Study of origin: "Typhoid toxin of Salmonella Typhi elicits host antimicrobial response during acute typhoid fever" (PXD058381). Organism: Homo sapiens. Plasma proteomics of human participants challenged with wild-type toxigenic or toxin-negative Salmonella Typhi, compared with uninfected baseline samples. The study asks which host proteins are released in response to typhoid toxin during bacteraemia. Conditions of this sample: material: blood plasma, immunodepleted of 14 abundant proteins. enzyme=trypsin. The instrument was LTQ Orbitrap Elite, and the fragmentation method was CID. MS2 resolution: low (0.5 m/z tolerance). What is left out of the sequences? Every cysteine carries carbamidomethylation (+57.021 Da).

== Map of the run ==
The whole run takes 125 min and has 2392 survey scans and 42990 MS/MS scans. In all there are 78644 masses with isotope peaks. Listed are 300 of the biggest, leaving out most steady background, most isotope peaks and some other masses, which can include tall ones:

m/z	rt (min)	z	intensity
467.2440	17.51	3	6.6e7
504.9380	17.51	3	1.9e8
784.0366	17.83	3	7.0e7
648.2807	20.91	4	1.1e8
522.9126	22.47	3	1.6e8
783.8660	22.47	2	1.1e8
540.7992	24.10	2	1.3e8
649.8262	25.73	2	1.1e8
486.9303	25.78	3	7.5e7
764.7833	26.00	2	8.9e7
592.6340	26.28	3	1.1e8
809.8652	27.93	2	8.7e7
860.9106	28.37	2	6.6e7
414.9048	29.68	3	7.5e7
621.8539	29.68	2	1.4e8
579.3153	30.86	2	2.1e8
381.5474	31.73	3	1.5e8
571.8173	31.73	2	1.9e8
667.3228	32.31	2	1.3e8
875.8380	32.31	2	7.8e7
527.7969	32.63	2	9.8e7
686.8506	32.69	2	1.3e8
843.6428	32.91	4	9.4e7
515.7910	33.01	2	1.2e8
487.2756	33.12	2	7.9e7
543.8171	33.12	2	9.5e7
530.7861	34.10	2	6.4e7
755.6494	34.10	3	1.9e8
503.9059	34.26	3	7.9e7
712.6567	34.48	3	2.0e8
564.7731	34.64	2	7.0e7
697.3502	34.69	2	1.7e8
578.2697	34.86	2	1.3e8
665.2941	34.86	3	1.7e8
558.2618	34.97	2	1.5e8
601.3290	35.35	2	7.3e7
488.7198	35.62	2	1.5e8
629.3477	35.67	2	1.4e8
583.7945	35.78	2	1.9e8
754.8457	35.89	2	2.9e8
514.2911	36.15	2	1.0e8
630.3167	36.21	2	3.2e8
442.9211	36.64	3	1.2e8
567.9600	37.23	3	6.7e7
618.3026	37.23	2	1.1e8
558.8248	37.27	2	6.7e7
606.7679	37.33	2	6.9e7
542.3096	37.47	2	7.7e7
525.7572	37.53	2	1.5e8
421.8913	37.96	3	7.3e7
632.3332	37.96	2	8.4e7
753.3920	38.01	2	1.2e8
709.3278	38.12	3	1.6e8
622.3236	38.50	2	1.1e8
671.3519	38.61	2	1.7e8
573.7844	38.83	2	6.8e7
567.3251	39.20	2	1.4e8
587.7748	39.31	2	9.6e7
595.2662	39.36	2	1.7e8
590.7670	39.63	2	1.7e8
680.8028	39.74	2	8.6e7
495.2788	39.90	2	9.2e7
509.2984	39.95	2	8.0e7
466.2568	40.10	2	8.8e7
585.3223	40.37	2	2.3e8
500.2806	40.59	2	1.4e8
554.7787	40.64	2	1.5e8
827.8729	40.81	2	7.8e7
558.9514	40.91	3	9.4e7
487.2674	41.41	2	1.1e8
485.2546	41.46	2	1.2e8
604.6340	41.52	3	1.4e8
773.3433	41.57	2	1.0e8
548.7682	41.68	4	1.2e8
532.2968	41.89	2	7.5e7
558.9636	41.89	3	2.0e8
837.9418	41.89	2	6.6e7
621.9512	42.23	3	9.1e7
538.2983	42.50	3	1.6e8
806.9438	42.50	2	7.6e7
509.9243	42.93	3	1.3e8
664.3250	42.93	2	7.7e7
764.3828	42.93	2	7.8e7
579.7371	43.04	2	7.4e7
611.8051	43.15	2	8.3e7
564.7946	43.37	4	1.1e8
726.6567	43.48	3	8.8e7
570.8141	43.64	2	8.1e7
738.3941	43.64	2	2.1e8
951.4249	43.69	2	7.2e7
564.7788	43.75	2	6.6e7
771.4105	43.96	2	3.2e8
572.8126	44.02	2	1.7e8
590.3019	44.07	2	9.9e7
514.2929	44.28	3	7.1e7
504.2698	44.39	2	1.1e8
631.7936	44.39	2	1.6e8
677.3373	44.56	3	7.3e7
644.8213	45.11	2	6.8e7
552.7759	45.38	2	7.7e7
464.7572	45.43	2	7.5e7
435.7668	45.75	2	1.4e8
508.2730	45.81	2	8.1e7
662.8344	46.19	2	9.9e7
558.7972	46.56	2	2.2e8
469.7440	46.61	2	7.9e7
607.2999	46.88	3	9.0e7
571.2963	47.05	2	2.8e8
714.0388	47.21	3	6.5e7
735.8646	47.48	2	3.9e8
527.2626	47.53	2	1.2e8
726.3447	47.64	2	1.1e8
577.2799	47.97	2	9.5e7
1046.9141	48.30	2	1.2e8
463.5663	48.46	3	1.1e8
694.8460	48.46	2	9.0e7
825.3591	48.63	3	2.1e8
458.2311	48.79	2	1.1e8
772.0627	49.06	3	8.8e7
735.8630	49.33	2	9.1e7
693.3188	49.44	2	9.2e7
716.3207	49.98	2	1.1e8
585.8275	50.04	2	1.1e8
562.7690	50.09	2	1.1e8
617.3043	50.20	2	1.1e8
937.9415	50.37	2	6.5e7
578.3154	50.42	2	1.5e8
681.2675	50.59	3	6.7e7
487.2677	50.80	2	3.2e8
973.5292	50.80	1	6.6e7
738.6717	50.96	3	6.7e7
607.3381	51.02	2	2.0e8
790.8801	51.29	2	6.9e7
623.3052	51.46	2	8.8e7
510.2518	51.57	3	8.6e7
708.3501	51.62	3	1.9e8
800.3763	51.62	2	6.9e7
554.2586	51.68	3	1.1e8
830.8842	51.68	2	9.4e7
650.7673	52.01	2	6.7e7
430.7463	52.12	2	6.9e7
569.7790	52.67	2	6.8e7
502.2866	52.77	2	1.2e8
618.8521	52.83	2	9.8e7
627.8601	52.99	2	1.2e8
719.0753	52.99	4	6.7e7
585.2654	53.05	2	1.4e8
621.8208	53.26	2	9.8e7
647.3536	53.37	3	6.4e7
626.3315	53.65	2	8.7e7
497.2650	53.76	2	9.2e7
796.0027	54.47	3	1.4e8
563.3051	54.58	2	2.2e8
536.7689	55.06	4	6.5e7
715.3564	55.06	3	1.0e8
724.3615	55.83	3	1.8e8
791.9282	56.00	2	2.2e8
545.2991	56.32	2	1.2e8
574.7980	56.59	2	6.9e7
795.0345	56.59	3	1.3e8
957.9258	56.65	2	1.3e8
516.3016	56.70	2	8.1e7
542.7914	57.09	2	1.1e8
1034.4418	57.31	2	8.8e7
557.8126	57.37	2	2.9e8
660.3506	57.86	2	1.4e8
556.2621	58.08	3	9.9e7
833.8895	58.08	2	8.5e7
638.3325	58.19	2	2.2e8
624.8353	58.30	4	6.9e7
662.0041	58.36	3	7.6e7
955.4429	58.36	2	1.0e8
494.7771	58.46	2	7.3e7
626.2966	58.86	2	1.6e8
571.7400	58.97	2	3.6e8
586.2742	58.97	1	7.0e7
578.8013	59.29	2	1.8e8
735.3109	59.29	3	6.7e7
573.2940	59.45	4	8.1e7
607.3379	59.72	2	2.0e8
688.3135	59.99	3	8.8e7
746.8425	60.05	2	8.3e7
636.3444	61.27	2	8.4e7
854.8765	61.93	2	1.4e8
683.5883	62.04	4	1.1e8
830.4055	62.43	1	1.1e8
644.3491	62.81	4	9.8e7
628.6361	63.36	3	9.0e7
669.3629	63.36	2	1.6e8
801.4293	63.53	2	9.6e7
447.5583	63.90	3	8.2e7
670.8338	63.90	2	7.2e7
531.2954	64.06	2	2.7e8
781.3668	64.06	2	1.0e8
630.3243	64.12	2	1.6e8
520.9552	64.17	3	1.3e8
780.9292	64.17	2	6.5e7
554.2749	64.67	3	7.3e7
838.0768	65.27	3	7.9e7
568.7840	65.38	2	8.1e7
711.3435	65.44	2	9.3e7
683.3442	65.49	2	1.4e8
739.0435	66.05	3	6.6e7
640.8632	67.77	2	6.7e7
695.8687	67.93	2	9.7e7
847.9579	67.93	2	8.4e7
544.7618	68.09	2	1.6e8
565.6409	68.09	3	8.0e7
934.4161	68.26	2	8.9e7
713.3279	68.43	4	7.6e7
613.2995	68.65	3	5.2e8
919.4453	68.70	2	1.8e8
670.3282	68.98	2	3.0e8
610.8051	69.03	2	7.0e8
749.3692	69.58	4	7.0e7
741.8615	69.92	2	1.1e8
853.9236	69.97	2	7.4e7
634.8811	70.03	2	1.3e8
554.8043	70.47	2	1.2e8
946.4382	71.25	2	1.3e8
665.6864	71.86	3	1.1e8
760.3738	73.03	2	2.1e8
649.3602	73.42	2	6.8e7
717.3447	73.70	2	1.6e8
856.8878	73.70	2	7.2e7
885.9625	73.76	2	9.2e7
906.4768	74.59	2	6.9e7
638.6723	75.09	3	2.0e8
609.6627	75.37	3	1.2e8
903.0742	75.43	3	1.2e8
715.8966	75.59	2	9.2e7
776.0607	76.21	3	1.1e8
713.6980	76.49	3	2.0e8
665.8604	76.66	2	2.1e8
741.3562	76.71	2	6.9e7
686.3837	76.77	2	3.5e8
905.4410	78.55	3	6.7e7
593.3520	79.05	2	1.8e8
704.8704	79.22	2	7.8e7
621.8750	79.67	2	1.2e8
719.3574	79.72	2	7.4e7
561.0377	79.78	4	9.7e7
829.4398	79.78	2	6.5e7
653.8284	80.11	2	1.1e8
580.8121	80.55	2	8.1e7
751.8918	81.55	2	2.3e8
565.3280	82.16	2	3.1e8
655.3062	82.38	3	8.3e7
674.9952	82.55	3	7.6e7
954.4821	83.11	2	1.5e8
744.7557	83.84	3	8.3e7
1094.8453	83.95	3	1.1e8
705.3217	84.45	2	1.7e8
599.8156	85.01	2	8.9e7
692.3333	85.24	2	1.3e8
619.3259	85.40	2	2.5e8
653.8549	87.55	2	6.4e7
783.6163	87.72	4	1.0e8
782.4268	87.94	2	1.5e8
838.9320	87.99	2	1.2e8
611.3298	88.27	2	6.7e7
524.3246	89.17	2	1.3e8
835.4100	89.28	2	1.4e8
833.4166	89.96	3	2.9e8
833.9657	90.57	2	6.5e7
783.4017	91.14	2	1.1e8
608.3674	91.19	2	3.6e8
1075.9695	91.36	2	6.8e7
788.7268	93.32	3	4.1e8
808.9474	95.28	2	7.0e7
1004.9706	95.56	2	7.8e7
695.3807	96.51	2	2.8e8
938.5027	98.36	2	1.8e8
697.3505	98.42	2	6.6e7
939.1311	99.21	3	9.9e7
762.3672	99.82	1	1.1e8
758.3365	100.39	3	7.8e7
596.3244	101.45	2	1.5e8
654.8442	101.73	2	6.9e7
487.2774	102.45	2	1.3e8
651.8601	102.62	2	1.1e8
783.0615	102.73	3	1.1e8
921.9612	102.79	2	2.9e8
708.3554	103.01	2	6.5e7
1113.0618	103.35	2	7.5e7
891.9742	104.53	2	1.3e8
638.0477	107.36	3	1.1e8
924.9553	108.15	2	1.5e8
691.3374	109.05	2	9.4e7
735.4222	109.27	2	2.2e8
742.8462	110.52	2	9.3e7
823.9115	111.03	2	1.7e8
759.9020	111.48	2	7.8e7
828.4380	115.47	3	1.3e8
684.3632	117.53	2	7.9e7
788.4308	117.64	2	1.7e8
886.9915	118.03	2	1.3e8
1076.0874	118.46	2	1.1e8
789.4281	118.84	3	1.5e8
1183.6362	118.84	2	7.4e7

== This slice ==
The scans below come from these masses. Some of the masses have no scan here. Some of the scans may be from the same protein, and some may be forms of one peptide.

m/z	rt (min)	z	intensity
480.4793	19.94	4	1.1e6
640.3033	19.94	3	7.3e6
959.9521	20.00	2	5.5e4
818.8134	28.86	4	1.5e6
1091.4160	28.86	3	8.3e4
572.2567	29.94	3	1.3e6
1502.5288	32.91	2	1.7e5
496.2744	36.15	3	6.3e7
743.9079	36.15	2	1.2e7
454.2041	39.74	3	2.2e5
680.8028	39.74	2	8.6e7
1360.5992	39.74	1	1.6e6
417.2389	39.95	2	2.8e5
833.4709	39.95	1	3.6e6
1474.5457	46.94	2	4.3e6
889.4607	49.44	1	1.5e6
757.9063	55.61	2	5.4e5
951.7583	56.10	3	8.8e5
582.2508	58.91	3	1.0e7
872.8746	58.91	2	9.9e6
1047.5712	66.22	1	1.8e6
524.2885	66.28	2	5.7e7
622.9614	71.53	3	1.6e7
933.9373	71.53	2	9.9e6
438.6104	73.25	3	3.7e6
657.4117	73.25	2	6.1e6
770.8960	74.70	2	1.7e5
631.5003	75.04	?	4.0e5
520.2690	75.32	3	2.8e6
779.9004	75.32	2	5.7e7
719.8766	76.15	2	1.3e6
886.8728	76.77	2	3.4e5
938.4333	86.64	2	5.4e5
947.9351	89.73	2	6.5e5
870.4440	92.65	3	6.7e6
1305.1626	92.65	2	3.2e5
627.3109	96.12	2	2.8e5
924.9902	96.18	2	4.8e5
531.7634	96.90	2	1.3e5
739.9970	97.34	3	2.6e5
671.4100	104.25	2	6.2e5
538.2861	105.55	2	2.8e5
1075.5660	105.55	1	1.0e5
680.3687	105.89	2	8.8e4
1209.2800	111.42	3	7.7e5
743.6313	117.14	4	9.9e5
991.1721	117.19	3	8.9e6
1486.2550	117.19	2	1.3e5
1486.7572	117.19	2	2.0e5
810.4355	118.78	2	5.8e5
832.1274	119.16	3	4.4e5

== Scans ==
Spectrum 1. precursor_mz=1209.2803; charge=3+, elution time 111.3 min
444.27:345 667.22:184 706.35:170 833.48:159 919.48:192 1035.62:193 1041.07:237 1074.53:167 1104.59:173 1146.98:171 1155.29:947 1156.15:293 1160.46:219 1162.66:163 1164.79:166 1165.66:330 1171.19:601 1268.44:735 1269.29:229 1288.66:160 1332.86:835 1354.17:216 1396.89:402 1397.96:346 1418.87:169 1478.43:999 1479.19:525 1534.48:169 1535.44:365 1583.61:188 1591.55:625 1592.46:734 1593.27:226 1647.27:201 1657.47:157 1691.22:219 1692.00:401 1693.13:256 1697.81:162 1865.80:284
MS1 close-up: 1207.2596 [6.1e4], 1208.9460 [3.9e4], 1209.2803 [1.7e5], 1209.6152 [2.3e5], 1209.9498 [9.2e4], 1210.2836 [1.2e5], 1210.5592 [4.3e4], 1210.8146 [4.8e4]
Leading candidate: DKAQNLYQELLTQEGQASFQGLKDNVFDGLVR selected as M+1
Conf.: likely, 75%
Competing matches: none of these (long shot, 25%)
Peaks accounted for:
mz,ion
444.27,y4+
667.22,y12++
706.35,y6+
833.48,b7+
919.48,y8+
1104.59,y20++ or y29+++
1146.98,b20++
1155.29,y21++
1162.66,y10+
1164.79,y31-H2O+++
1268.44,y23++
1288.66,a11+
1332.86,y12+ or y24++
1396.89,y25++
1478.43,y26++
1591.55,b28++
1647.27,y29-H2O++ or y29-NH3++
1691.22,y30++

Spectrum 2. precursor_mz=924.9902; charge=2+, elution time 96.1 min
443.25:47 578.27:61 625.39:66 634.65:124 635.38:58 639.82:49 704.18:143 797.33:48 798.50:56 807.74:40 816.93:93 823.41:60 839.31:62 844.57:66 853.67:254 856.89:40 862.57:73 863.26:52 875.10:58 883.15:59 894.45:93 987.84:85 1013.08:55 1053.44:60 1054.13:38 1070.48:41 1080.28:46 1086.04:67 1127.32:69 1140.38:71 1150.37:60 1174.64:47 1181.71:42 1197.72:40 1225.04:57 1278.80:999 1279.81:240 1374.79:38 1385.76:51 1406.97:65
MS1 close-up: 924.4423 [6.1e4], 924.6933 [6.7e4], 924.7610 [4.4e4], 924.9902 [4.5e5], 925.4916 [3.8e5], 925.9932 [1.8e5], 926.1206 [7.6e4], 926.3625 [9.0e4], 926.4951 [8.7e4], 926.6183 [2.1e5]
Leading candidate: [Formyl]-DAVEKPQEFTIVAFVK
Conf.: toss-up, 40%
Competing matches: none of these (toss-up, 60%)
Peaks accounted for:
mz,ion
443.25,b4+
704.18,y12++
853.67,y15++
1181.71,y10+
1278.80,y11+
1279.81,y11+ M+1
1385.76,b12+
1406.97,y12+

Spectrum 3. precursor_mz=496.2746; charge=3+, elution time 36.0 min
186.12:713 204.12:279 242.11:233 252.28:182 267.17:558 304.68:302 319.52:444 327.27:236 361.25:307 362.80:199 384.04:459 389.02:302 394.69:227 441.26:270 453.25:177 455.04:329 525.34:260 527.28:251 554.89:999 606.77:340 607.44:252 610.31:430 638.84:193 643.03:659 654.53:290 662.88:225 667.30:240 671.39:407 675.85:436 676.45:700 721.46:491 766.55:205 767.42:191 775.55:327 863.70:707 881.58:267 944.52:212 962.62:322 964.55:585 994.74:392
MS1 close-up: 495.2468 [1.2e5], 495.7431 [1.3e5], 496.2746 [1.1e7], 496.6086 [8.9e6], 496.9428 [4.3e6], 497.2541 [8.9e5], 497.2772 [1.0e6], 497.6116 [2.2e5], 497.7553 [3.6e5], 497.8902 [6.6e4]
Leading candidate: HIQNIDIQHLAGK
Conf.: near certain, 99%
Peaks accounted for:
mz,ion
186.12,y2-H2O+
204.12,y2+
327.27,y6++
361.25,b6++ or b3-H2O+
384.04,y7++
441.26,y8++
525.34,y5+
554.89,y10++
606.77,b10++
675.85,y12++
721.46,b6+
766.55,y7+
881.58,y8+
944.52,b8-H2O+
962.62,b8+
994.74,y9+

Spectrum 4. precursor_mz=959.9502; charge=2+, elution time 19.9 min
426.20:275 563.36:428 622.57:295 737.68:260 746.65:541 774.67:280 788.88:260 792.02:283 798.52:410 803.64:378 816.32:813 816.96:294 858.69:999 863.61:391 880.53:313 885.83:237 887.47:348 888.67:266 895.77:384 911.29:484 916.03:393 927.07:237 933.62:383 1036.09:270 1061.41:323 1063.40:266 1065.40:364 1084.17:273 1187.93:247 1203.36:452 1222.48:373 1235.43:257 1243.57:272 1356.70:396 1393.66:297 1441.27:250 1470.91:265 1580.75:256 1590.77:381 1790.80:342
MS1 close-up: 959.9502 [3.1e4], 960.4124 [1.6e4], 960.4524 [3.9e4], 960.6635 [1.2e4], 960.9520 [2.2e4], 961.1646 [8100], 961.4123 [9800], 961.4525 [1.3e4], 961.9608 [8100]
Leading candidate: KCHTCQNGGTVILMDGK
Conf.: very likely, 90%
Peaks accounted for:
mz,ion
426.20,b3+
563.36,y5+
622.57,b11++
792.02,b14-H2O++
816.32,y15++
858.69,b15++
895.77,y16++
911.29,b7-H2O+
933.62,y9+
1243.57,b11+
1356.70,b12+
1790.80,y16+

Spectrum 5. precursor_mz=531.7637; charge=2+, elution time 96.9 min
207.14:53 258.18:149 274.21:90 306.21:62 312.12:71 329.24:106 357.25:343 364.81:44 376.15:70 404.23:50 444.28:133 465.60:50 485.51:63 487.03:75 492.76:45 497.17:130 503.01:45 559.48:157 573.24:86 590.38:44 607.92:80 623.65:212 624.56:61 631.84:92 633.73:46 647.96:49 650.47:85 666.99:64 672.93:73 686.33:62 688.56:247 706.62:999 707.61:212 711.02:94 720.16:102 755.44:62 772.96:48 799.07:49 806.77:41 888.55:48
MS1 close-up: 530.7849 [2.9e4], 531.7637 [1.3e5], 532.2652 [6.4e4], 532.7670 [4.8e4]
Leading candidate: [Formyl]-DNVFDGLVR
Conf.: very likely, 85%
Competing matches: none of these (long shot, 15%)
Peaks accounted for:
mz,ion
258.18,b2+
274.21,y2+
329.24,a3+
357.25,b3+
444.28,y4+
559.48,y5+
688.56,y6-H2O+
706.62,y6+
707.61,y6+ M+1
888.55,b8+

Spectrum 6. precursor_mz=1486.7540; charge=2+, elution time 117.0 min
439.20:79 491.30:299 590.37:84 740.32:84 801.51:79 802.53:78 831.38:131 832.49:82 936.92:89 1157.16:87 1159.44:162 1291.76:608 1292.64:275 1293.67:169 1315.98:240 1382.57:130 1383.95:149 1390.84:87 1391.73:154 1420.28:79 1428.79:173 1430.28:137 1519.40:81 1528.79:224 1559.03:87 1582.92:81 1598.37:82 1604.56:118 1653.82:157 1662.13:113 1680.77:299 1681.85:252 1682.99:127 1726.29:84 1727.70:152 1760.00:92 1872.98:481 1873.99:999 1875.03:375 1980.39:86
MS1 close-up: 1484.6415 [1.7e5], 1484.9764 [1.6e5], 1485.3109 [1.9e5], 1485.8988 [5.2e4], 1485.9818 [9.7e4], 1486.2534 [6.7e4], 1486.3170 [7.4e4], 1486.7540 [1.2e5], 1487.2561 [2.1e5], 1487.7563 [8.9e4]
Leading candidate: LNDLN[Deamidated]SVLVMPTFHVPFTDLQVPSCK
Conf.: toss-up, 50%
Competing matches: LN[Deamidated]DLNSVLVMPTFHVPFTDLQVPSCK (long shot, 20%); LNDLNSVLVMPTFHVPFTDLQVPSCK selected as M+1 (long shot, 15%); none of these (long shot, 15%)
Peaks accounted for under the best match:
mz,ion
439.20,b4-NH3+
491.30,y4+
590.37,y5+
740.32,b7-NH3+
831.38,y7+
832.49,y7+ M+1
936.92,y16++
1291.76,y11+
1292.64,y11+ M+1
1315.98,y23++
1390.84,y12+
1428.79,b13-NH3+
1430.28,y25++
1582.92,b14+
1653.82,a15+
1872.98,y16+

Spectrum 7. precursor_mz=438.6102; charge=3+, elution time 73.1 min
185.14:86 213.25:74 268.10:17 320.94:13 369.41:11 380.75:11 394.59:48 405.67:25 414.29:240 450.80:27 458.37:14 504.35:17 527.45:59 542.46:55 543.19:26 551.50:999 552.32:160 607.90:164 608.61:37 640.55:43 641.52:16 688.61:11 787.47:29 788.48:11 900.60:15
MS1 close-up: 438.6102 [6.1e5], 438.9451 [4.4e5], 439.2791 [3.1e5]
Leading candidate: VLADKFIIPGLK
Conf.: near certain, 99%
Peaks accounted for:
mz,ion
185.14,a2+
213.25,b2+
405.67,y11+++
414.29,y4+
450.80,b8++
542.46,y10-H2O++
551.50,y10++
607.90,y11++
640.55,y6+
641.52,y6+ M+1
900.60,b8+

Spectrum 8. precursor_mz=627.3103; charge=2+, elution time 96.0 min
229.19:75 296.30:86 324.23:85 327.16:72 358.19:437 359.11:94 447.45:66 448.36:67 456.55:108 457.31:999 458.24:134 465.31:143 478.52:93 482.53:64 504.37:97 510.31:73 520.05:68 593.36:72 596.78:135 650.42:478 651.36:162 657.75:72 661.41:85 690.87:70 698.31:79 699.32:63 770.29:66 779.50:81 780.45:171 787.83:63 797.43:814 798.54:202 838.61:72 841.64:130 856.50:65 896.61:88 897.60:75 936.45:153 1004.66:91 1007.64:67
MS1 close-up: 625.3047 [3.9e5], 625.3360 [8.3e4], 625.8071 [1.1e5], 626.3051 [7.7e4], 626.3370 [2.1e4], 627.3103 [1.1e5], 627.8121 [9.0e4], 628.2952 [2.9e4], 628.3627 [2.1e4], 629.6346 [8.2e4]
Leading candidate: [Formyl]-SIEVFGQFNGK
Conf.: very likely, 85%
Competing matches: none of these (long shot, 15%)
Peaks accounted for:
mz,ion
229.19,b2+
358.19,b3+
359.11,b3+ M+1
447.45,y4-H2O+
448.36,y4-NH3+
457.31,b4+
458.24,b4+ M+1
465.31,y4+
504.37,y9-H2O++
593.36,y5+
650.42,y6+
651.36,y6+ M+1
661.41,b6+
779.50,y7-H2O+
780.45,y7-NH3+
797.43,y7+
798.54,y7+ M+1
896.61,y8+
936.45,b8+
1007.64,y9-H2O+

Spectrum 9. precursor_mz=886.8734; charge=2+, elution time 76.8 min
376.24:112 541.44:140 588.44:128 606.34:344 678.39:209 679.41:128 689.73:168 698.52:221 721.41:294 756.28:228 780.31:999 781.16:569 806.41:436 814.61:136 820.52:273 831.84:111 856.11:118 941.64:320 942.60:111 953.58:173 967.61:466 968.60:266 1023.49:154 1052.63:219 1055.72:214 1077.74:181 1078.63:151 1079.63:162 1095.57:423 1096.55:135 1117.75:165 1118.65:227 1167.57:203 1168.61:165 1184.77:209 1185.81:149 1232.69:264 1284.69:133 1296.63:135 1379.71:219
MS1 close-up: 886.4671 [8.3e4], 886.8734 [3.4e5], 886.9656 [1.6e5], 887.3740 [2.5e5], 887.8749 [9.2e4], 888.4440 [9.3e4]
Leading candidate: [Formyl]-SFDYHQFVDETNDK
Conf.: likely, 80%
Competing matches: S[Formyl]FDYHQFVDETNDK (long shot, 10%); none of these (long shot, 10%)
The doubt is over which residue is modified.
Peaks accounted for under the best match:
mz,ion
376.24,y3+
541.44,b4+
588.44,y5-H2O+
606.34,y5+
678.39,b5+
698.52,y11++
721.41,y6+
806.41,b6+
820.52,y7+
953.58,b7+
967.61,y8+
968.60,y8+ M+1
1052.63,b8+
1095.57,y9+
1096.55,y9+ M+1
1167.57,b9+
1168.61,b9+ M+1
1232.69,y10+
1296.63,b10+
1379.71,b11-H2O+

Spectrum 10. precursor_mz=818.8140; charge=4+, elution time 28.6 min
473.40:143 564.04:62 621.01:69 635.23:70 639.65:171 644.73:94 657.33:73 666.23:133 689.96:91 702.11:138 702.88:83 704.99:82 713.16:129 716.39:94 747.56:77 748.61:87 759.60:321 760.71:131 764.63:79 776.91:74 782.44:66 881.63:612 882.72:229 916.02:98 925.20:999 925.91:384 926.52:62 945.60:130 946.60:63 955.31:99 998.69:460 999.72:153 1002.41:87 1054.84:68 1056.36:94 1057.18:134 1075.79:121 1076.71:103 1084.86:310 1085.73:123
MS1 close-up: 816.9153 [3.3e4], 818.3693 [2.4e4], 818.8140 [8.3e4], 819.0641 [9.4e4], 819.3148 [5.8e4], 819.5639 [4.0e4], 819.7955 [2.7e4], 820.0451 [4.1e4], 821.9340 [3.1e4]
Leading candidate: LRCNGDNDCGDFSDEDDCESEPRPPCR
Conf.: near certain, 99%
Peaks accounted for:
mz,ion
473.40,b8++
639.65,b11++
644.73,y10++
666.23,y16+++
702.11,y11++
713.16,b12++
716.39,b6+
747.56,b13-H2O++
759.60,y12++
764.63,y6-H2O+
776.91,y19+++
782.44,y6+
881.63,y14++
925.20,y15++
945.60,b8+
946.60,b8+ M+1
998.69,y8+ or y16++
1056.36,y17++
1075.79,y18-H2O++
1084.86,y18++

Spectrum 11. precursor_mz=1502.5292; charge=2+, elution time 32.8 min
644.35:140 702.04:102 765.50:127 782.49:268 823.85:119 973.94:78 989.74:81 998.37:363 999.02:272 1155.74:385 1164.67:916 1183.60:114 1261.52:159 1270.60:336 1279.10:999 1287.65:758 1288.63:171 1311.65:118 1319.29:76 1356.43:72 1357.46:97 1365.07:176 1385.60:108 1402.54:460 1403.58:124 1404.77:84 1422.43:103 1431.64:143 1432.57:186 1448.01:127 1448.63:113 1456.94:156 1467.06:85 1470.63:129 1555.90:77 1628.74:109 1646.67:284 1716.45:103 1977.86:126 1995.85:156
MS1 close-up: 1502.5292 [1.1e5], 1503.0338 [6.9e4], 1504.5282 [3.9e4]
Leading candidate: CNGDNDCGDFSDEDDCESEPRPPCR selected as M+1
Conf.: very likely, 90%
Peaks accounted for:
mz,ion
765.50,y6-NH3+
782.49,y6+
823.85,y13++
998.37,y16++ or y8+
1155.74,y19-H2O++
1164.67,y19++
1270.60,y10-NH3+
1279.10,y21++
1287.65,y10+
1288.63,y10+ M+1
1357.46,b12+
1365.07,y23++
1385.60,y11-NH3+
1402.54,y11+
1403.58,y11+ M+1
1628.74,y13-H2O+
1646.67,y13+
1716.45,b15+
1977.86,y16-H2O+
1995.85,y16+

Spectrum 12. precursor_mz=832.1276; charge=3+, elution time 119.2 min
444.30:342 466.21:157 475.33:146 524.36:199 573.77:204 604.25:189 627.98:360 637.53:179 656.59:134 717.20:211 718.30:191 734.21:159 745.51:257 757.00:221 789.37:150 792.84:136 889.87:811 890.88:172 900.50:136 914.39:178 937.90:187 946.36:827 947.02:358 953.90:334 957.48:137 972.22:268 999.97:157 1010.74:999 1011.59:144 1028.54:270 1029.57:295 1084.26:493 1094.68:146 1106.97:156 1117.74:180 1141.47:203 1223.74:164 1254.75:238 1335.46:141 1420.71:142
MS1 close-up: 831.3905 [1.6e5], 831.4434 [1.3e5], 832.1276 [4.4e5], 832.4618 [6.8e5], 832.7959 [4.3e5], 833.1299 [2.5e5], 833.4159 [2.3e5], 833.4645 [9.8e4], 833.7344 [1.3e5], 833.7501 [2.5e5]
Leading candidate: [Formyl]-IADFELPTIIVPEQTIEIPSIK
Conf.: toss-up, 40%
Competing matches: none of these (toss-up, 60%)
Peaks accounted for:
mz,ion
444.30,y4+
475.33,b4+
604.25,b5+
627.98,y11++
717.20,b6+
734.21,y13++ or b13++
889.87,y16++
900.50,y8+
946.36,y17++
1010.74,y18++
1028.54,y9+ or b9+
1084.26,y19++
1141.47,b10+ or y20++
1254.75,y11+

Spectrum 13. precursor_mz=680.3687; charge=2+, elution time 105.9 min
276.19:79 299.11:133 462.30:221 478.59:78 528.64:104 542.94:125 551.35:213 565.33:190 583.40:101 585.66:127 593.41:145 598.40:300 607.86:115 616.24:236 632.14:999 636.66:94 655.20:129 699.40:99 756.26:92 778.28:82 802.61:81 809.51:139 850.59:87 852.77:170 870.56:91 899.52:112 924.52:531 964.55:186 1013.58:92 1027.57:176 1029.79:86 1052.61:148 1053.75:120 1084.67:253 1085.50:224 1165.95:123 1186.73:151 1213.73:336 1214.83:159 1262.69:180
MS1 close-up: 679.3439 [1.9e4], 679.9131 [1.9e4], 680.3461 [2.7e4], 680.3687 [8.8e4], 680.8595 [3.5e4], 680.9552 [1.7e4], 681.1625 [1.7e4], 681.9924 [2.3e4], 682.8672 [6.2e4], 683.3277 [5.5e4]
Leading candidate: PPLKDFSLWEK
Conf.: near certain, 99%
Peaks accounted for:
mz,ion
276.19,y2+
462.30,y3+
542.94,b9++
551.35,b5+
583.40,y9++
598.40,b10-H2O++
632.14,y10++
809.51,y6+
870.56,a8+
924.52,y7+
1052.61,y8+
1053.75,y8+ M+1
1084.67,b9+
1213.73,b10+
1214.83,b10+ M+1
1262.69,y10+

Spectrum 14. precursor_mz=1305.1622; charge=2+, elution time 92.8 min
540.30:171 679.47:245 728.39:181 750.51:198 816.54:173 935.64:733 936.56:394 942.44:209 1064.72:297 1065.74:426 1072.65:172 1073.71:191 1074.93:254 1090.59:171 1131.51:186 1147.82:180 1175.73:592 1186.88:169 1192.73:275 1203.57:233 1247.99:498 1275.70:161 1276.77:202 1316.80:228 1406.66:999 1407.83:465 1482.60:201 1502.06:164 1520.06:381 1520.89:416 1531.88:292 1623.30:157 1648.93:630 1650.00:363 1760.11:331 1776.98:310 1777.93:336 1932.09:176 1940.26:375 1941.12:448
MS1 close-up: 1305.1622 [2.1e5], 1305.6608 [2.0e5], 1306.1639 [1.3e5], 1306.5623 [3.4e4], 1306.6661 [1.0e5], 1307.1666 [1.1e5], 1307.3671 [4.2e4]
Leading candidate: DKAQNLYQELLTQEGQASFQGLK
Conf.: near certain, 99%
Peaks accounted for:
mz,ion
540.30,b5-NH3+
679.47,y6+
750.51,y7+
816.54,b7-NH3+
935.64,y9+
936.56,y9+ M+1
1064.72,y10+
1072.65,b9-H2O+
1073.71,b9-NH3+
1090.59,b9+
1175.73,a10+ or b21++
1192.73,y11+
1203.57,b10+
1247.99,y22++
1275.70,y12-H2O+
1276.77,y12-NH3+
1316.80,b11+
1406.66,y13+
1407.83,y13+ M+1
1520.06,y14+
1520.89,y14+ M+1
1648.93,y15+
1650.00,y15+ M+1
1776.98,y16+
1777.93,y16+ M+1
1940.26,y17+
1941.12,y17+ M+1

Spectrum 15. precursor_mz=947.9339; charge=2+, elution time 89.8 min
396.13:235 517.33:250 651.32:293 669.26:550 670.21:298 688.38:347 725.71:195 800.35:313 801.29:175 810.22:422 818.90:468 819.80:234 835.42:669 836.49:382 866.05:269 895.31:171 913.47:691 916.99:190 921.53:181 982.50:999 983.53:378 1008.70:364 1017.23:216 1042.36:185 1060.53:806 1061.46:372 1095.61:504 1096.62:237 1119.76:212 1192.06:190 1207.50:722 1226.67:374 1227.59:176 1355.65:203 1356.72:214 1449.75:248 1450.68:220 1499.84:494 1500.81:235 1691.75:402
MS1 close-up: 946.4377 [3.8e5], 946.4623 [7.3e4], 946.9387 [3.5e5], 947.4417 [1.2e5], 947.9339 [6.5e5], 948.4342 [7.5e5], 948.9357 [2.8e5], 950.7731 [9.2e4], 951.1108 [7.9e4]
Leading candidate: [Formyl]-TEHGSEMLFFGNAIEGK
Conf.: very likely, 85%
Competing matches: none of these (long shot, 15%)
Peaks accounted for:
mz,ion
396.13,b3+
517.33,y5+
651.32,b6-H2O+
669.26,b6+
670.21,b6+ M+1
688.38,y7+
800.35,b7+
801.29,b7+ M+1
818.90,y15++
835.42,y8+
836.49,y8+ M+1
866.05,b16-H2O++
895.31,b8-H2O+
913.47,b8+
982.50,y9+
983.53,y9+ M+1
1042.36,b9-H2O+
1060.53,b9+
1061.46,b9+ M+1
1095.61,y10+
1096.62,y10+ M+1
1207.50,b10+
1226.67,y11+
1227.59,y11+ M+1
1355.65,y12+
1356.72,y12+ M+1
1449.75,b13+
1450.68,b13+ M+1
1499.84,y14+
1500.81,y14+ M+1
1691.75,b15+

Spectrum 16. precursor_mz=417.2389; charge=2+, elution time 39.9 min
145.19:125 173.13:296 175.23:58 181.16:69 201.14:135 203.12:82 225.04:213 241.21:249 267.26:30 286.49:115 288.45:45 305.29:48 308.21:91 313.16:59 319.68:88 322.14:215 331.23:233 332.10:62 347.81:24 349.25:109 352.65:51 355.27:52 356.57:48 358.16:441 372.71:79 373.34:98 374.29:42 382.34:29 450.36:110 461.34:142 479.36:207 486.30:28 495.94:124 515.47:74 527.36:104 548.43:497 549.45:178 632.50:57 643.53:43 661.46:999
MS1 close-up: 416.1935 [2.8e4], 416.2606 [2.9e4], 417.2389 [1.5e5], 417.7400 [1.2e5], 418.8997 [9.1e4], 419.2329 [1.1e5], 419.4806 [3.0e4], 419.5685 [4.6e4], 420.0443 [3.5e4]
Leading candidate: TALSLSNK
Conf.: very likely, 95%
Peaks accounted for:
mz,ion
145.19,a2+
173.13,b2+
331.23,y3-NH3+ or y6++
355.27,b4-H2O+
373.34,b4+
461.34,y4+
486.30,b5+
548.43,y5+
549.45,y5+ M+1
643.53,y6-H2O+
661.46,y6+

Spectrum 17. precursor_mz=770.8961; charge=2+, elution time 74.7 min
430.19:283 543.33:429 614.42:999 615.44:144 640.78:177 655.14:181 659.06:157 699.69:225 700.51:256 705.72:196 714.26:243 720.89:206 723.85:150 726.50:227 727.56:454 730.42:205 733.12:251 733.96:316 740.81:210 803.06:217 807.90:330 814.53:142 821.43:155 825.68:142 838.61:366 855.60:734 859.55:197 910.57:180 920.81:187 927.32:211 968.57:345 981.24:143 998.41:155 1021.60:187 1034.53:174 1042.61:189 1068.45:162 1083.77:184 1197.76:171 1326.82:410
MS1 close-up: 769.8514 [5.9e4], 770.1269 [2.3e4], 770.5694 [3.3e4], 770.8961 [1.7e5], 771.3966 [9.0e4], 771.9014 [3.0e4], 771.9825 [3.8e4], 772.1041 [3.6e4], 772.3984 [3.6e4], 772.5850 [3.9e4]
Leading candidate: ITENDIQIALDD[Dehydrated]AK
Conf.: toss-up, 45%
Competing matches: ITENDIQIALD[Dehydrated]DAK (toss-up, 40%)
The doubt is over which residue is modified.
Peaks accounted for under the best match:
mz,ion
430.19,y4+
543.33,y5+
614.42,y6+
615.44,y6+ M+1
727.56,y7+
814.53,b7+
855.60,y8+
910.57,b8-NH3+
968.57,y9+
998.41,b9+
1083.77,y10+
1197.76,y11+
1326.82,y12+

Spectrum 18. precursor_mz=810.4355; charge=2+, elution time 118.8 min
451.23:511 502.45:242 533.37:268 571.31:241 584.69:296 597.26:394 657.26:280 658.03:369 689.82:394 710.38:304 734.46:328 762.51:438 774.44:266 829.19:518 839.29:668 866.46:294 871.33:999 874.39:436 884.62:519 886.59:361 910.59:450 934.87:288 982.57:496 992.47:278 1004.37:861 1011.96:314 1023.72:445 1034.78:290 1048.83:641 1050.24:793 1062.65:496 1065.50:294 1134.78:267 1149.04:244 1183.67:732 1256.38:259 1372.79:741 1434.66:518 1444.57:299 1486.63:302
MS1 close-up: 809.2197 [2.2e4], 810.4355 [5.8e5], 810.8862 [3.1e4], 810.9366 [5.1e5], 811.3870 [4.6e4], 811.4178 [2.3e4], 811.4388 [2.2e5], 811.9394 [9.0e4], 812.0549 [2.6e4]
Leading candidate: [Formyl]-VLLDQLGTTISFER
Conf.: long shot, 35%
Competing matches: none of these (likely, 65%)
Peaks accounted for:
mz,ion
451.23,y3+
597.26,b5+
710.38,b6+
910.59,y8+
1023.72,y9+
1065.50,b10-NH3+

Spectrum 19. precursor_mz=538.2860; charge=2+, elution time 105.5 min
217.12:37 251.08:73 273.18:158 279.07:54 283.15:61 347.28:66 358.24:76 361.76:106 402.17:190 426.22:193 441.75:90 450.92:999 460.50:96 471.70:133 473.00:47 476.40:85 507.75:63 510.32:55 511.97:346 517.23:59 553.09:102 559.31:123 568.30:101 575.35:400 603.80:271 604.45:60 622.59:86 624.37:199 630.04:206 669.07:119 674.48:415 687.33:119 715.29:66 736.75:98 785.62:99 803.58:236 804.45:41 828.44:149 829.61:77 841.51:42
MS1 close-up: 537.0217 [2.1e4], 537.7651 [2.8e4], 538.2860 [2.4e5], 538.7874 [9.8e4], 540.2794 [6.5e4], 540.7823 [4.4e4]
Leading candidate: [Formyl]-FPEVDVLTK
Conf.: very likely, 85%
Competing matches: none of these (long shot, 15%)
Peaks accounted for:
mz,ion
273.18,b2+
402.17,b3+
450.92,y8++
460.50,y4+
575.35,y5+
674.48,y6+
715.29,b6+
803.58,y7+
804.45,y7+ M+1
828.44,b7+
829.61,b7+ M+1

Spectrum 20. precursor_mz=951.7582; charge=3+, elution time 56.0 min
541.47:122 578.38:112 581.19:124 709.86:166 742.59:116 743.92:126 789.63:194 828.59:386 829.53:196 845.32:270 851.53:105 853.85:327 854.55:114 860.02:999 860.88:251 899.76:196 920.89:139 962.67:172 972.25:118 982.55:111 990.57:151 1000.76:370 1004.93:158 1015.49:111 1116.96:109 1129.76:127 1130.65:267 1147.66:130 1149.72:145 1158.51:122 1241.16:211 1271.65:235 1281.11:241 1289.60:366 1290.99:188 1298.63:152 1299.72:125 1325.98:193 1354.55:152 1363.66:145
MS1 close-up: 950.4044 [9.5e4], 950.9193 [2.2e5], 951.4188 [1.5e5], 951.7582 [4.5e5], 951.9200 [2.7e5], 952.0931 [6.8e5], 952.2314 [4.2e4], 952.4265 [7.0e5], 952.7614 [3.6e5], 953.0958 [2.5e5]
Leading candidate: [Formyl]-FTPTETNKAEQCCEETASSISLHGK
Conf.: long shot, 30%
Competing matches: none of these (likely, 70%)
Peaks accounted for:
mz,ion
541.47,y5+
828.59,y8+
829.53,y8+ M+1
853.85,y15++
860.02,y23+++
899.76,y9+
1000.76,y10+
1129.76,y11+
1130.65,b10-NH3+
1147.66,b10+
1325.98,b23++
1354.55,b24++

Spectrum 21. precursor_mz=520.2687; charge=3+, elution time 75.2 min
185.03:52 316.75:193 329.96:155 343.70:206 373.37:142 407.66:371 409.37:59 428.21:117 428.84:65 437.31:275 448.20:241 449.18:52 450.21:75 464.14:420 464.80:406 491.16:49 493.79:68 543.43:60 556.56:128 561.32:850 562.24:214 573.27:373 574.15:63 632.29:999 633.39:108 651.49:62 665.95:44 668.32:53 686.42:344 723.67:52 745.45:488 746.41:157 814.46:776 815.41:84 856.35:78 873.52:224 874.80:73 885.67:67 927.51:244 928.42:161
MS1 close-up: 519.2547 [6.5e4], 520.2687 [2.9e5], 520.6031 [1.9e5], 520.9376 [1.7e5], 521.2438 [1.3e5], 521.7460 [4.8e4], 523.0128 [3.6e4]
Leading candidate: ITENDIQIALDDAK
Conf.: near certain, 99%
Peaks accounted for:
mz,ion
316.75,y6++
343.70,b6++
373.37,y7++
407.66,b7++
428.21,y8-H2O++
437.31,y8++
448.20,y4+
449.18,y4+ M+1
464.14,b8++
493.79,y9++
556.56,b10++
561.32,y5+
562.24,y5+ M+1
573.27,b5+
574.15,b5+ M+1
632.29,y6+
633.39,y6+ M+1
668.32,b6-H2O+
686.42,b6+
723.67,y13++
745.45,y7+
746.41,y7+ M+1
814.46,b7+
815.41,b7+ M+1
873.52,y8+
927.51,b8+
928.42,b8+ M+1

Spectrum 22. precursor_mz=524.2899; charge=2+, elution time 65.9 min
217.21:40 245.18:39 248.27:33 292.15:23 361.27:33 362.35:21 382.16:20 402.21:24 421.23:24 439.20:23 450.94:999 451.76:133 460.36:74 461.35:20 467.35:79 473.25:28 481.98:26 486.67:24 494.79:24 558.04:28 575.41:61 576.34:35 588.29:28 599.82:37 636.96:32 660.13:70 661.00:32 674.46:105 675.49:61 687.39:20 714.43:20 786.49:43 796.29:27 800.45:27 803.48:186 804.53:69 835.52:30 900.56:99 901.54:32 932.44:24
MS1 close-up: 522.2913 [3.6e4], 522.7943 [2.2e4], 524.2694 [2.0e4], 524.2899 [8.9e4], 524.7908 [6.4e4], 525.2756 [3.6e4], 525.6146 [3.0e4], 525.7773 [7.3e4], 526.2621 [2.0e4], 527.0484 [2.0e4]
Against scan 19, this peptide measures about 27.99 Da lighter. Shared peaks include that scan's y4+, y5+, y6+, y7+ and y8++. Moved by the same mass: scan 19's b2+ to 245.18, b6+ to 687.39, b7+ to 800.45.
Leading candidate: FPEVDVLTK
Conf.: near certain, 99%
Peaks accounted for:
mz,ion
217.21,a2+
245.18,b2+
248.27,y2+
361.27,y3+
450.94,y8++
460.36,y4+
461.35,y4+ M+1
473.25,b4+
575.41,y5+
588.29,b5+
674.46,y6+
675.49,y6+ M+1
687.39,b6+
786.49,y7-NH3+
800.45,b7+
803.48,y7+
804.53,y7+ M+1
900.56,y8+
901.54,b8+

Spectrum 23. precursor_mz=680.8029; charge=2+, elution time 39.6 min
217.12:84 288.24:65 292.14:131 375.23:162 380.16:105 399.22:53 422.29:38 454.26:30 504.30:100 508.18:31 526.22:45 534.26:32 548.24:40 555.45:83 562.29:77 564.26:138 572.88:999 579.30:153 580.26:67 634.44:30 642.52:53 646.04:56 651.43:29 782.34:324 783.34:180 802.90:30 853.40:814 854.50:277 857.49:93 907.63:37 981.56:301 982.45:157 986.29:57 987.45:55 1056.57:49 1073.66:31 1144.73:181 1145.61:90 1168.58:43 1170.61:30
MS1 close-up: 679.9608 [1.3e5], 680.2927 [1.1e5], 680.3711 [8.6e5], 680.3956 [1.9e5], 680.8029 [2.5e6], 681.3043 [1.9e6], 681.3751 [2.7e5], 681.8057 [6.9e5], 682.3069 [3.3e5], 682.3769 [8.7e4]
Leading candidate: SEYQADYESLR
Conf.: near certain, 99%
Peaks accounted for:
mz,ion
217.12,b2+
288.24,y2+
375.23,y3+
380.16,b3+
504.30,y4+
508.18,b4+
562.29,b5-NH3+
572.88,y9++
579.30,b5+
580.26,b5+ M+1
782.34,y6+
783.34,y6+ M+1
853.40,y7+
854.50,y7+ M+1
857.49,b7+
981.56,y8+
982.45,y8+ M+1
986.29,b8+
1144.73,y9+
1145.61,y9+ M+1
1168.58,b10-H2O+

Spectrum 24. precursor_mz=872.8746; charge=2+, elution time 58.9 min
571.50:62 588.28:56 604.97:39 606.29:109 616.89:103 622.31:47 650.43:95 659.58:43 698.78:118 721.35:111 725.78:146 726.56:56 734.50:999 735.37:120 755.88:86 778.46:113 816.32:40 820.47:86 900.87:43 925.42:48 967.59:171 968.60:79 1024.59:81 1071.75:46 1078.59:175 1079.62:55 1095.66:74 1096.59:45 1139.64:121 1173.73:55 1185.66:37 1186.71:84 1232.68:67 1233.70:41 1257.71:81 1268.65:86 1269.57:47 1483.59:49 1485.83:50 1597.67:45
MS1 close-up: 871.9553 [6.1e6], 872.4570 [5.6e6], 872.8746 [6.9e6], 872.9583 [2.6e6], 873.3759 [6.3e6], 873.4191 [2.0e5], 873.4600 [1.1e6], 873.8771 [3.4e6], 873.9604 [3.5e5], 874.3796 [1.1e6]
Leading candidate: SFDYHQFVDETNDK
Conf.: near certain, 99%
Peaks accounted for:
mz,ion
606.29,y5+
616.89,y10++
622.31,a5+
650.43,b5+
698.78,y11++
721.35,y6+
755.88,y12++
778.46,b6+
820.47,y7+
925.42,b7+
967.59,y8+
968.60,y8+ M+1
1024.59,b8+
1078.59,y9-NH3+
1079.62,y9-NH3+ M+1
1095.66,y9+
1096.59,y9+ M+1
1139.64,b9+
1232.68,y10+
1233.70,y10+ M+1
1268.65,b10+
1269.57,b10+ M+1
1483.59,b12+

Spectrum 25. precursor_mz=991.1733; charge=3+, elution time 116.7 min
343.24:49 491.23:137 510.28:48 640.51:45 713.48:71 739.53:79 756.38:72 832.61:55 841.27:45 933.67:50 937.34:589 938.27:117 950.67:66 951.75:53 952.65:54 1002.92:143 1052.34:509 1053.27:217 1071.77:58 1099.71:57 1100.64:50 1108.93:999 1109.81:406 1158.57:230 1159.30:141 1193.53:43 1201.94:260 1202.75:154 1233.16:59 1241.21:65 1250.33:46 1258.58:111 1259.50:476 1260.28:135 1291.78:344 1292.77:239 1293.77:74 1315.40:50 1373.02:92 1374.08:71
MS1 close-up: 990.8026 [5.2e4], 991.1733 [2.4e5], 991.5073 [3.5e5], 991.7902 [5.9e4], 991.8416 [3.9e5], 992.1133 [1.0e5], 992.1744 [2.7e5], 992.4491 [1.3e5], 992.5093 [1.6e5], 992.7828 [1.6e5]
Leading candidate: LNDLNSVLVMPTFHVPFTDLQVPSCK
Conf.: very likely, 90%
Peaks accounted for:
mz,ion
343.24,b3+
491.23,y4+
756.38,b7+
841.27,b15++
937.34,y16++
950.67,b9-H2O+
1002.92,y17++
1052.34,y18++
1108.93,y19++
1158.57,y20++
1201.94,y21++
1241.21,b22++
1258.58,y22++
1291.78,y11+
1292.77,y11+ M+1
1315.40,y23++
1373.02,y24++

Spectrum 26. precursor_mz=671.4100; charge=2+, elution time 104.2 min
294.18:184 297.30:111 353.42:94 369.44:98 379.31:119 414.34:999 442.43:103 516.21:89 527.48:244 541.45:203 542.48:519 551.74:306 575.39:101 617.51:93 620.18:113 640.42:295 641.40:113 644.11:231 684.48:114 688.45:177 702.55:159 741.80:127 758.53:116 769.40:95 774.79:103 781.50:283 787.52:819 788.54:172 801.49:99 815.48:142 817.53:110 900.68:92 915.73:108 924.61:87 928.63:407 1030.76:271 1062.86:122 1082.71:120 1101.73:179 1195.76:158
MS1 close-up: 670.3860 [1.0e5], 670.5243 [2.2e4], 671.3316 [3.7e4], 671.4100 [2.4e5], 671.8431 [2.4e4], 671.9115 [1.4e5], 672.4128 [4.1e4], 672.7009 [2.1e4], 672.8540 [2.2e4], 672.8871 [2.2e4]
Relative to scan 7, the neutral mass is about 28.00 Da heavier. Shared peaks include scan 7's y4+, y6+ and y10++. Shifted by that mass: that scan's b8+ to 928.63.
Leading candidate: [Formyl]-VLADKFIIPGLK
Conf.: very likely, 85%
Competing matches: none of these (long shot, 15%)
Peaks accounted for:
mz,ion
294.18,b3-H2O+
414.34,y4+
527.48,y5+
551.74,y10++
640.42,y6+
641.40,y6+ M+1
684.48,b6-H2O+
702.55,b6+
787.52,y7+
788.54,y7+ M+1
815.48,b7+
915.73,y8+
928.63,b8+
1030.76,y9+
1082.71,b10+
1101.73,y10+
1195.76,b11+

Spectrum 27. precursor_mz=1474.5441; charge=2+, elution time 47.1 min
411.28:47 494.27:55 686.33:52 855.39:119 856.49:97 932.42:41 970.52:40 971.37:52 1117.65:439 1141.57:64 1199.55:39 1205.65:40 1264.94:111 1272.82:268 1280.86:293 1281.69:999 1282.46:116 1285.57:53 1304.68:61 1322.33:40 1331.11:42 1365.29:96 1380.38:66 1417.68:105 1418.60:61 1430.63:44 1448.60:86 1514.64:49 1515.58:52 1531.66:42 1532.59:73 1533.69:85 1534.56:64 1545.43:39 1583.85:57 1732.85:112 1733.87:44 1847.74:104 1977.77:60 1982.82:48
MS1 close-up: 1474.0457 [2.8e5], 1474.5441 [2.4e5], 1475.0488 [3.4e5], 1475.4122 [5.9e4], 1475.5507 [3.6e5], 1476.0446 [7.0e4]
Leading candidate: QCVPTEPCEDAEDDCGN[Deamidated]DFQCSTGR
Conf.: long shot, 30%
Competing matches: QCVPTEPCEDAEDDCGNDFQ[Deamidated]CSTGR (long shot, 10%); none of these (toss-up, 60%)
The doubt is over which residue is modified.
Peaks accounted for under the best match:
mz,ion
855.39,y7+
970.52,y8+
1117.65,y19++
1199.55,b10-NH3+
1280.86,y22++
1285.57,y11-NH3+
1417.68,y12+
1418.60,y12+ M+1
1515.58,y13-NH3+
1531.66,b13+
1532.59,y13+
1533.69,y13+ M+1
1732.85,y15+
1733.87,y15+ M+1
1847.74,y16+

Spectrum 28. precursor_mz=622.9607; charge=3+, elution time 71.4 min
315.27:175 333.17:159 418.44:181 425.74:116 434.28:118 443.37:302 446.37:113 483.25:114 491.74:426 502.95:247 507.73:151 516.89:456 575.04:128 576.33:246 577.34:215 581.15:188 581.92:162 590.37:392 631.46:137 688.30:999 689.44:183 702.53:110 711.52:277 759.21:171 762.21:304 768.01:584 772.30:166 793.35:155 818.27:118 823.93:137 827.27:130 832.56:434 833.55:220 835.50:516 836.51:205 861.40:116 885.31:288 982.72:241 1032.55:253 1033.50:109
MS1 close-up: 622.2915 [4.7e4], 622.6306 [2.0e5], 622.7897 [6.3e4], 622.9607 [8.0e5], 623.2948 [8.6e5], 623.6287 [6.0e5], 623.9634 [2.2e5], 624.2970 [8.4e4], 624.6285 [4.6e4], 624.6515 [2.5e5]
Relative to scan 15, this peptide measures about 27.99 Da lighter. Shared peaks include scan 15's y7+ and y8+. Shifted by that mass: that scan's b7+ to 772.30, b8+ to 885.31, b9+ to 1032.55.
Leading candidate: TEHGSEMLFFGNAIEGK
Conf.: near certain, 99%
Peaks accounted for:
mz,ion
315.27,y3-H2O+
333.17,y3+
418.44,y8++
434.28,b8-H2O++
443.37,b8++
446.37,y4+
491.74,y9++
507.73,b9-H2O++
516.89,b9++
590.37,b10++
631.46,y6+
688.30,y7+
689.44,y7+ M+1
702.53,b13-H2O++
711.52,b13++
768.01,b14++
772.30,b7+
832.56,b15++
835.50,y8+
836.51,y8+ M+1
885.31,b8+
1032.55,b9+
1033.50,b9+ M+1

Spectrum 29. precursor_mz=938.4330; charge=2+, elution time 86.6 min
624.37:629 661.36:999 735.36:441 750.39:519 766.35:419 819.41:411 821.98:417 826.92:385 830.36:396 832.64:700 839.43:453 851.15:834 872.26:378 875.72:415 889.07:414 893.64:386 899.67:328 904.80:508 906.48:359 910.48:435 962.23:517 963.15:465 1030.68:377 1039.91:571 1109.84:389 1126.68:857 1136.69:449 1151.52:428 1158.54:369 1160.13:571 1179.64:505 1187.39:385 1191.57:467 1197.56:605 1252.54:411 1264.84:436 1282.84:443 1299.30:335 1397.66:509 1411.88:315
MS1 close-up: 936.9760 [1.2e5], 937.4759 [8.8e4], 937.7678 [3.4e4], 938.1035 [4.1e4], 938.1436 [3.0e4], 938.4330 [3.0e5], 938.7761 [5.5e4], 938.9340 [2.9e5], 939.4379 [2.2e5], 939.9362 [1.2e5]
Leading candidate: [Formyl]-EYSGTIASEANTYLNSK
Conf.: likely, 75%
Competing matches: EYS[Formyl]GTIASEANTYLNSK (long shot, 10%); none of these (long shot, 15%)
The doubt is over which residue is modified.
Peaks accounted for under the best match:
mz,ion
624.37,y5+
750.39,b7+
819.41,b8-H2O+
839.43,y7+
910.48,y8+
1126.68,y10+
1151.52,b11+
1197.56,y11+
1252.54,b12+
1397.66,b13-H2O+
1411.88,y13+

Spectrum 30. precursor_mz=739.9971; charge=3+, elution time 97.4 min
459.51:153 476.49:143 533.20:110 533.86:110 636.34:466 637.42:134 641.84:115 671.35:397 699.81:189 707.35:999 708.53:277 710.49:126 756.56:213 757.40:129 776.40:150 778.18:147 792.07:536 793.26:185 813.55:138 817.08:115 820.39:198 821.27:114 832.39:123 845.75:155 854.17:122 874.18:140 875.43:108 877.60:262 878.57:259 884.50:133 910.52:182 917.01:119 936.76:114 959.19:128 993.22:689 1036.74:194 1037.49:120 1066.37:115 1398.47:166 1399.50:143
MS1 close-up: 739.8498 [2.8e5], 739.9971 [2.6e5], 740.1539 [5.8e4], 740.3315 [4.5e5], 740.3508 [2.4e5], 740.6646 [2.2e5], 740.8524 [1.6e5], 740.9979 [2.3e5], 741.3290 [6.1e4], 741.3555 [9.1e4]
Leading candidate: [Formyl]-CLCACPFKFEGIACEISK
Conf.: likely, 80%
Competing matches: none of these (long shot, 20%)
Peaks accounted for:
mz,ion
476.49,y4+
533.20,b4+
636.34,y5+
637.42,y5+ M+1
671.35,b10++
699.81,b11++
707.35,y6+
708.53,y6+ M+1
756.56,b12++
792.07,b13++
820.39,y7+
821.27,y7+ M+1
877.60,y8+
936.76,b15++
959.19,y16++
993.22,b16++
1036.74,b17++
1398.47,b11+
1399.50,b11+ M+1

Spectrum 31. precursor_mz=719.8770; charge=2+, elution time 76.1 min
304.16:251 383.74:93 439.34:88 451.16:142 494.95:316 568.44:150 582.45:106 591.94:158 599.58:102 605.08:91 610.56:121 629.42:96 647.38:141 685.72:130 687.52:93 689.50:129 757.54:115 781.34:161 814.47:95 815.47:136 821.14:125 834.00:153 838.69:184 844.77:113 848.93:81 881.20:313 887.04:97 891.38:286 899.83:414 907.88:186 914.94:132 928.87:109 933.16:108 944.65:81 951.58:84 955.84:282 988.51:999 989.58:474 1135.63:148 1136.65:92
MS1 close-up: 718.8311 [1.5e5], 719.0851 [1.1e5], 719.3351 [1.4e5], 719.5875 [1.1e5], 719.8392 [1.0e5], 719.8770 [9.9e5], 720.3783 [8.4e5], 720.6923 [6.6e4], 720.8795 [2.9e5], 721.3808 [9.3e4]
Leading candidate: [Formyl]-FQFPGKPGIYTR
Conf.: very likely, 85%
Competing matches: none of these (long shot, 15%)
Peaks accounted for:
mz,ion
304.16,b2+
439.34,y3+
451.16,b3+
494.95,y9++
568.44,y10++
582.45,b10++
605.08,b5+
891.38,y8+
988.51,y9+
989.58,y9+ M+1
1135.63,y10+
1136.65,y10+ M+1

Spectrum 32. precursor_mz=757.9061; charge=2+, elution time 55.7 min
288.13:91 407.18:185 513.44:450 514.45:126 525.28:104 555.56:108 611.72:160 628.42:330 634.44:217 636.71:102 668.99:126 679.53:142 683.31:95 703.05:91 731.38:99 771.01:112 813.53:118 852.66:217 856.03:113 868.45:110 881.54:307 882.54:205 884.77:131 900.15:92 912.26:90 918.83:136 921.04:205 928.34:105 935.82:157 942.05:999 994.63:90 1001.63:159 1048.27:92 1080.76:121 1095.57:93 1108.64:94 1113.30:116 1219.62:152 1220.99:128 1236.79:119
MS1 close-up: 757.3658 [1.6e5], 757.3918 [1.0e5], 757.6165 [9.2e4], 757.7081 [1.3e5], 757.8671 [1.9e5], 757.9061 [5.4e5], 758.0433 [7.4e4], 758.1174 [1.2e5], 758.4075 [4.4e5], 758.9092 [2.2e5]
Leading candidate: [Formyl]-HIQNIDIQHLAGK
Conf.: toss-up, 40%
Competing matches: none of these (toss-up, 60%)
Peaks accounted for:
mz,ion
407.18,b3+
525.28,y5+
634.44,b5+
731.38,b6-H2O+
881.54,y8+
882.54,y8+ M+1
994.63,y9+
1108.64,y10+
1219.62,y11-NH3+
1236.79,y11+

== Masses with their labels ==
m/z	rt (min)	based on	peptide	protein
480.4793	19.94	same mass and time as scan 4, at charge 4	KCHTCQNGGTVILMDGK	C9
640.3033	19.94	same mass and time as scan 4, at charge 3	KCHTCQNGGTVILMDGK	C9
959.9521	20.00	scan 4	KCHTCQNGGTVILMDGK	C9
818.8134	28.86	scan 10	LRCNGDNDCGDFSDEDDCESEPRPPCR	C9
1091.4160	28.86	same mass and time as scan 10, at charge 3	LRCNGDNDCGDFSDEDDCESEPRPPCR	C9
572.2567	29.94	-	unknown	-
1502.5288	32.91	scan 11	CNGDNDCGDFSDEDDCESEPRPPCR selected as M+1	C9
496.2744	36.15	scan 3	HIQNIDIQHLAGK	APOB
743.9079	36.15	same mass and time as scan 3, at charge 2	HIQNIDIQHLAGK	APOB
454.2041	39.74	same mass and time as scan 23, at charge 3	SEYQADYESLR	APOB
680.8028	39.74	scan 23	SEYQADYESLR	APOB
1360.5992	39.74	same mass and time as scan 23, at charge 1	SEYQADYESLR	APOB
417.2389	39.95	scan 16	TALSLSNK	APOB
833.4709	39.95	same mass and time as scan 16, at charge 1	TALSLSNK	APOB
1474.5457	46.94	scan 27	QCVPTEPCEDAEDDCGN[Deamidated]DFQCSTGR (only a guess)	C9, if the peptide is right
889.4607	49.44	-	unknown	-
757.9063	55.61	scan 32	[Formyl]-HIQNIDIQHLAGK (only a guess)	APOB, if the peptide is right
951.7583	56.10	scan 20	[Formyl]-FTPTETNKAEQCCEETASSISLHGK (only a guess)	C9, if the peptide is right
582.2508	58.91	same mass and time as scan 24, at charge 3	SFDYHQFVDETNDK	APOB
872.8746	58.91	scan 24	SFDYHQFVDETNDK	APOB
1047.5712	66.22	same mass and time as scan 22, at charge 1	FPEVDVLTK	APOB
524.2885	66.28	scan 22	FPEVDVLTK	APOB
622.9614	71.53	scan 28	TEHGSEMLFFGNAIEGK	APOB
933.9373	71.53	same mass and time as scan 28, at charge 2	TEHGSEMLFFGNAIEGK	APOB
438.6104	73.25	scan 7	VLADKFIIPGLK	APOB
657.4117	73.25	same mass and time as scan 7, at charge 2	VLADKFIIPGLK	APOB
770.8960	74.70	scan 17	ITENDIQIALDD[Dehydrated]AK (site uncertain)	APOB
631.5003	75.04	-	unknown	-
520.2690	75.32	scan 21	ITENDIQIALDDAK	APOB
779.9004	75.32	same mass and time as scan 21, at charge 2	ITENDIQIALDDAK	APOB
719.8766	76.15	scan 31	[Formyl]-FQFPGKPGIYTR	APOB
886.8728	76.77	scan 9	[Formyl]-SFDYHQFVDETNDK (site uncertain)	APOB
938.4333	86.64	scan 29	[Formyl]-EYSGTIASEANTYLNSK (site uncertain)	APOB
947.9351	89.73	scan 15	[Formyl]-TEHGSEMLFFGNAIEGK	APOB
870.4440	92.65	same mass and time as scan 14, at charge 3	DKAQNLYQELLTQEGQASFQGLK	APOB
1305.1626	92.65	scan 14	DKAQNLYQELLTQEGQASFQGLK	APOB
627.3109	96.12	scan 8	[Formyl]-SIEVFGQFNGK	C9
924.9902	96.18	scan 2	[Formyl]-DAVEKPQEFTIVAFVK (only a guess)	APOB, if the peptide is right
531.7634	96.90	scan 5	[Formyl]-DNVFDGLVR	APOB
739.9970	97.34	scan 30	[Formyl]-CLCACPFKFEGIACEISK (uncertain)	C9, if the peptide is right
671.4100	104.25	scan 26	[Formyl]-VLADKFIIPGLK	APOB
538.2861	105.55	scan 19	[Formyl]-FPEVDVLTK	APOB
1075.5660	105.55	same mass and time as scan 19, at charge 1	[Formyl]-FPEVDVLTK	APOB
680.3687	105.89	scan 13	PPLKDFSLWEK	APOB
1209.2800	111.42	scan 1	DKAQNLYQELLTQEGQASFQGLKDNVFDGLVR selected as M+1 (uncertain)	APOB, if the peptide is right
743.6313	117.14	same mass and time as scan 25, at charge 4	LNDLNSVLVMPTFHVPFTDLQVPSCK	APOB
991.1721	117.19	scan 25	LNDLNSVLVMPTFHVPFTDLQVPSCK	APOB
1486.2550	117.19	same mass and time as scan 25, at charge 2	LNDLNSVLVMPTFHVPFTDLQVPSCK	APOB
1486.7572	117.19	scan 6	LNDLN[Deamidated]SVLVMPTFHVPFTDLQVPSCK (modification uncertain)	APOB
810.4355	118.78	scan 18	[Formyl]-VLLDQLGTTISFER (only a guess)	APOB, if the peptide is right
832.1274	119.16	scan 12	[Formyl]-IADFELPTIIVPEQTIEIPSIK (only a guess)	APOB, if the peptide is right

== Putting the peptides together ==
- Scans 3, 5, 6, 7, 9, 13, 14, 15, 16, 17, 19, 21, 22, 23, 24, 25, 26, 28, 29 and 31: 14 peptides of Apolipoprotein B-100 (APOB, P04114). These scans cover residues 1600-1610, 2151-2164, 2272-2284, 2429-2442, 2837-2853, 3145-3155, 3397-3404, 3508-3524, 3725-3762, 3791-3799, 4146-4177 and 4202-4213 of its 4563 residues. Scans 1, 2, 12, 18 and 32 may belong here too.
- Scans 4, 8, 10 and 11: 4 peptides of Complement component C9 (C9, P02748). These scans cover residues 66-76, 117-143 and 509-525 of its 559 residues. Scans 20, 27 and 30 may belong here too.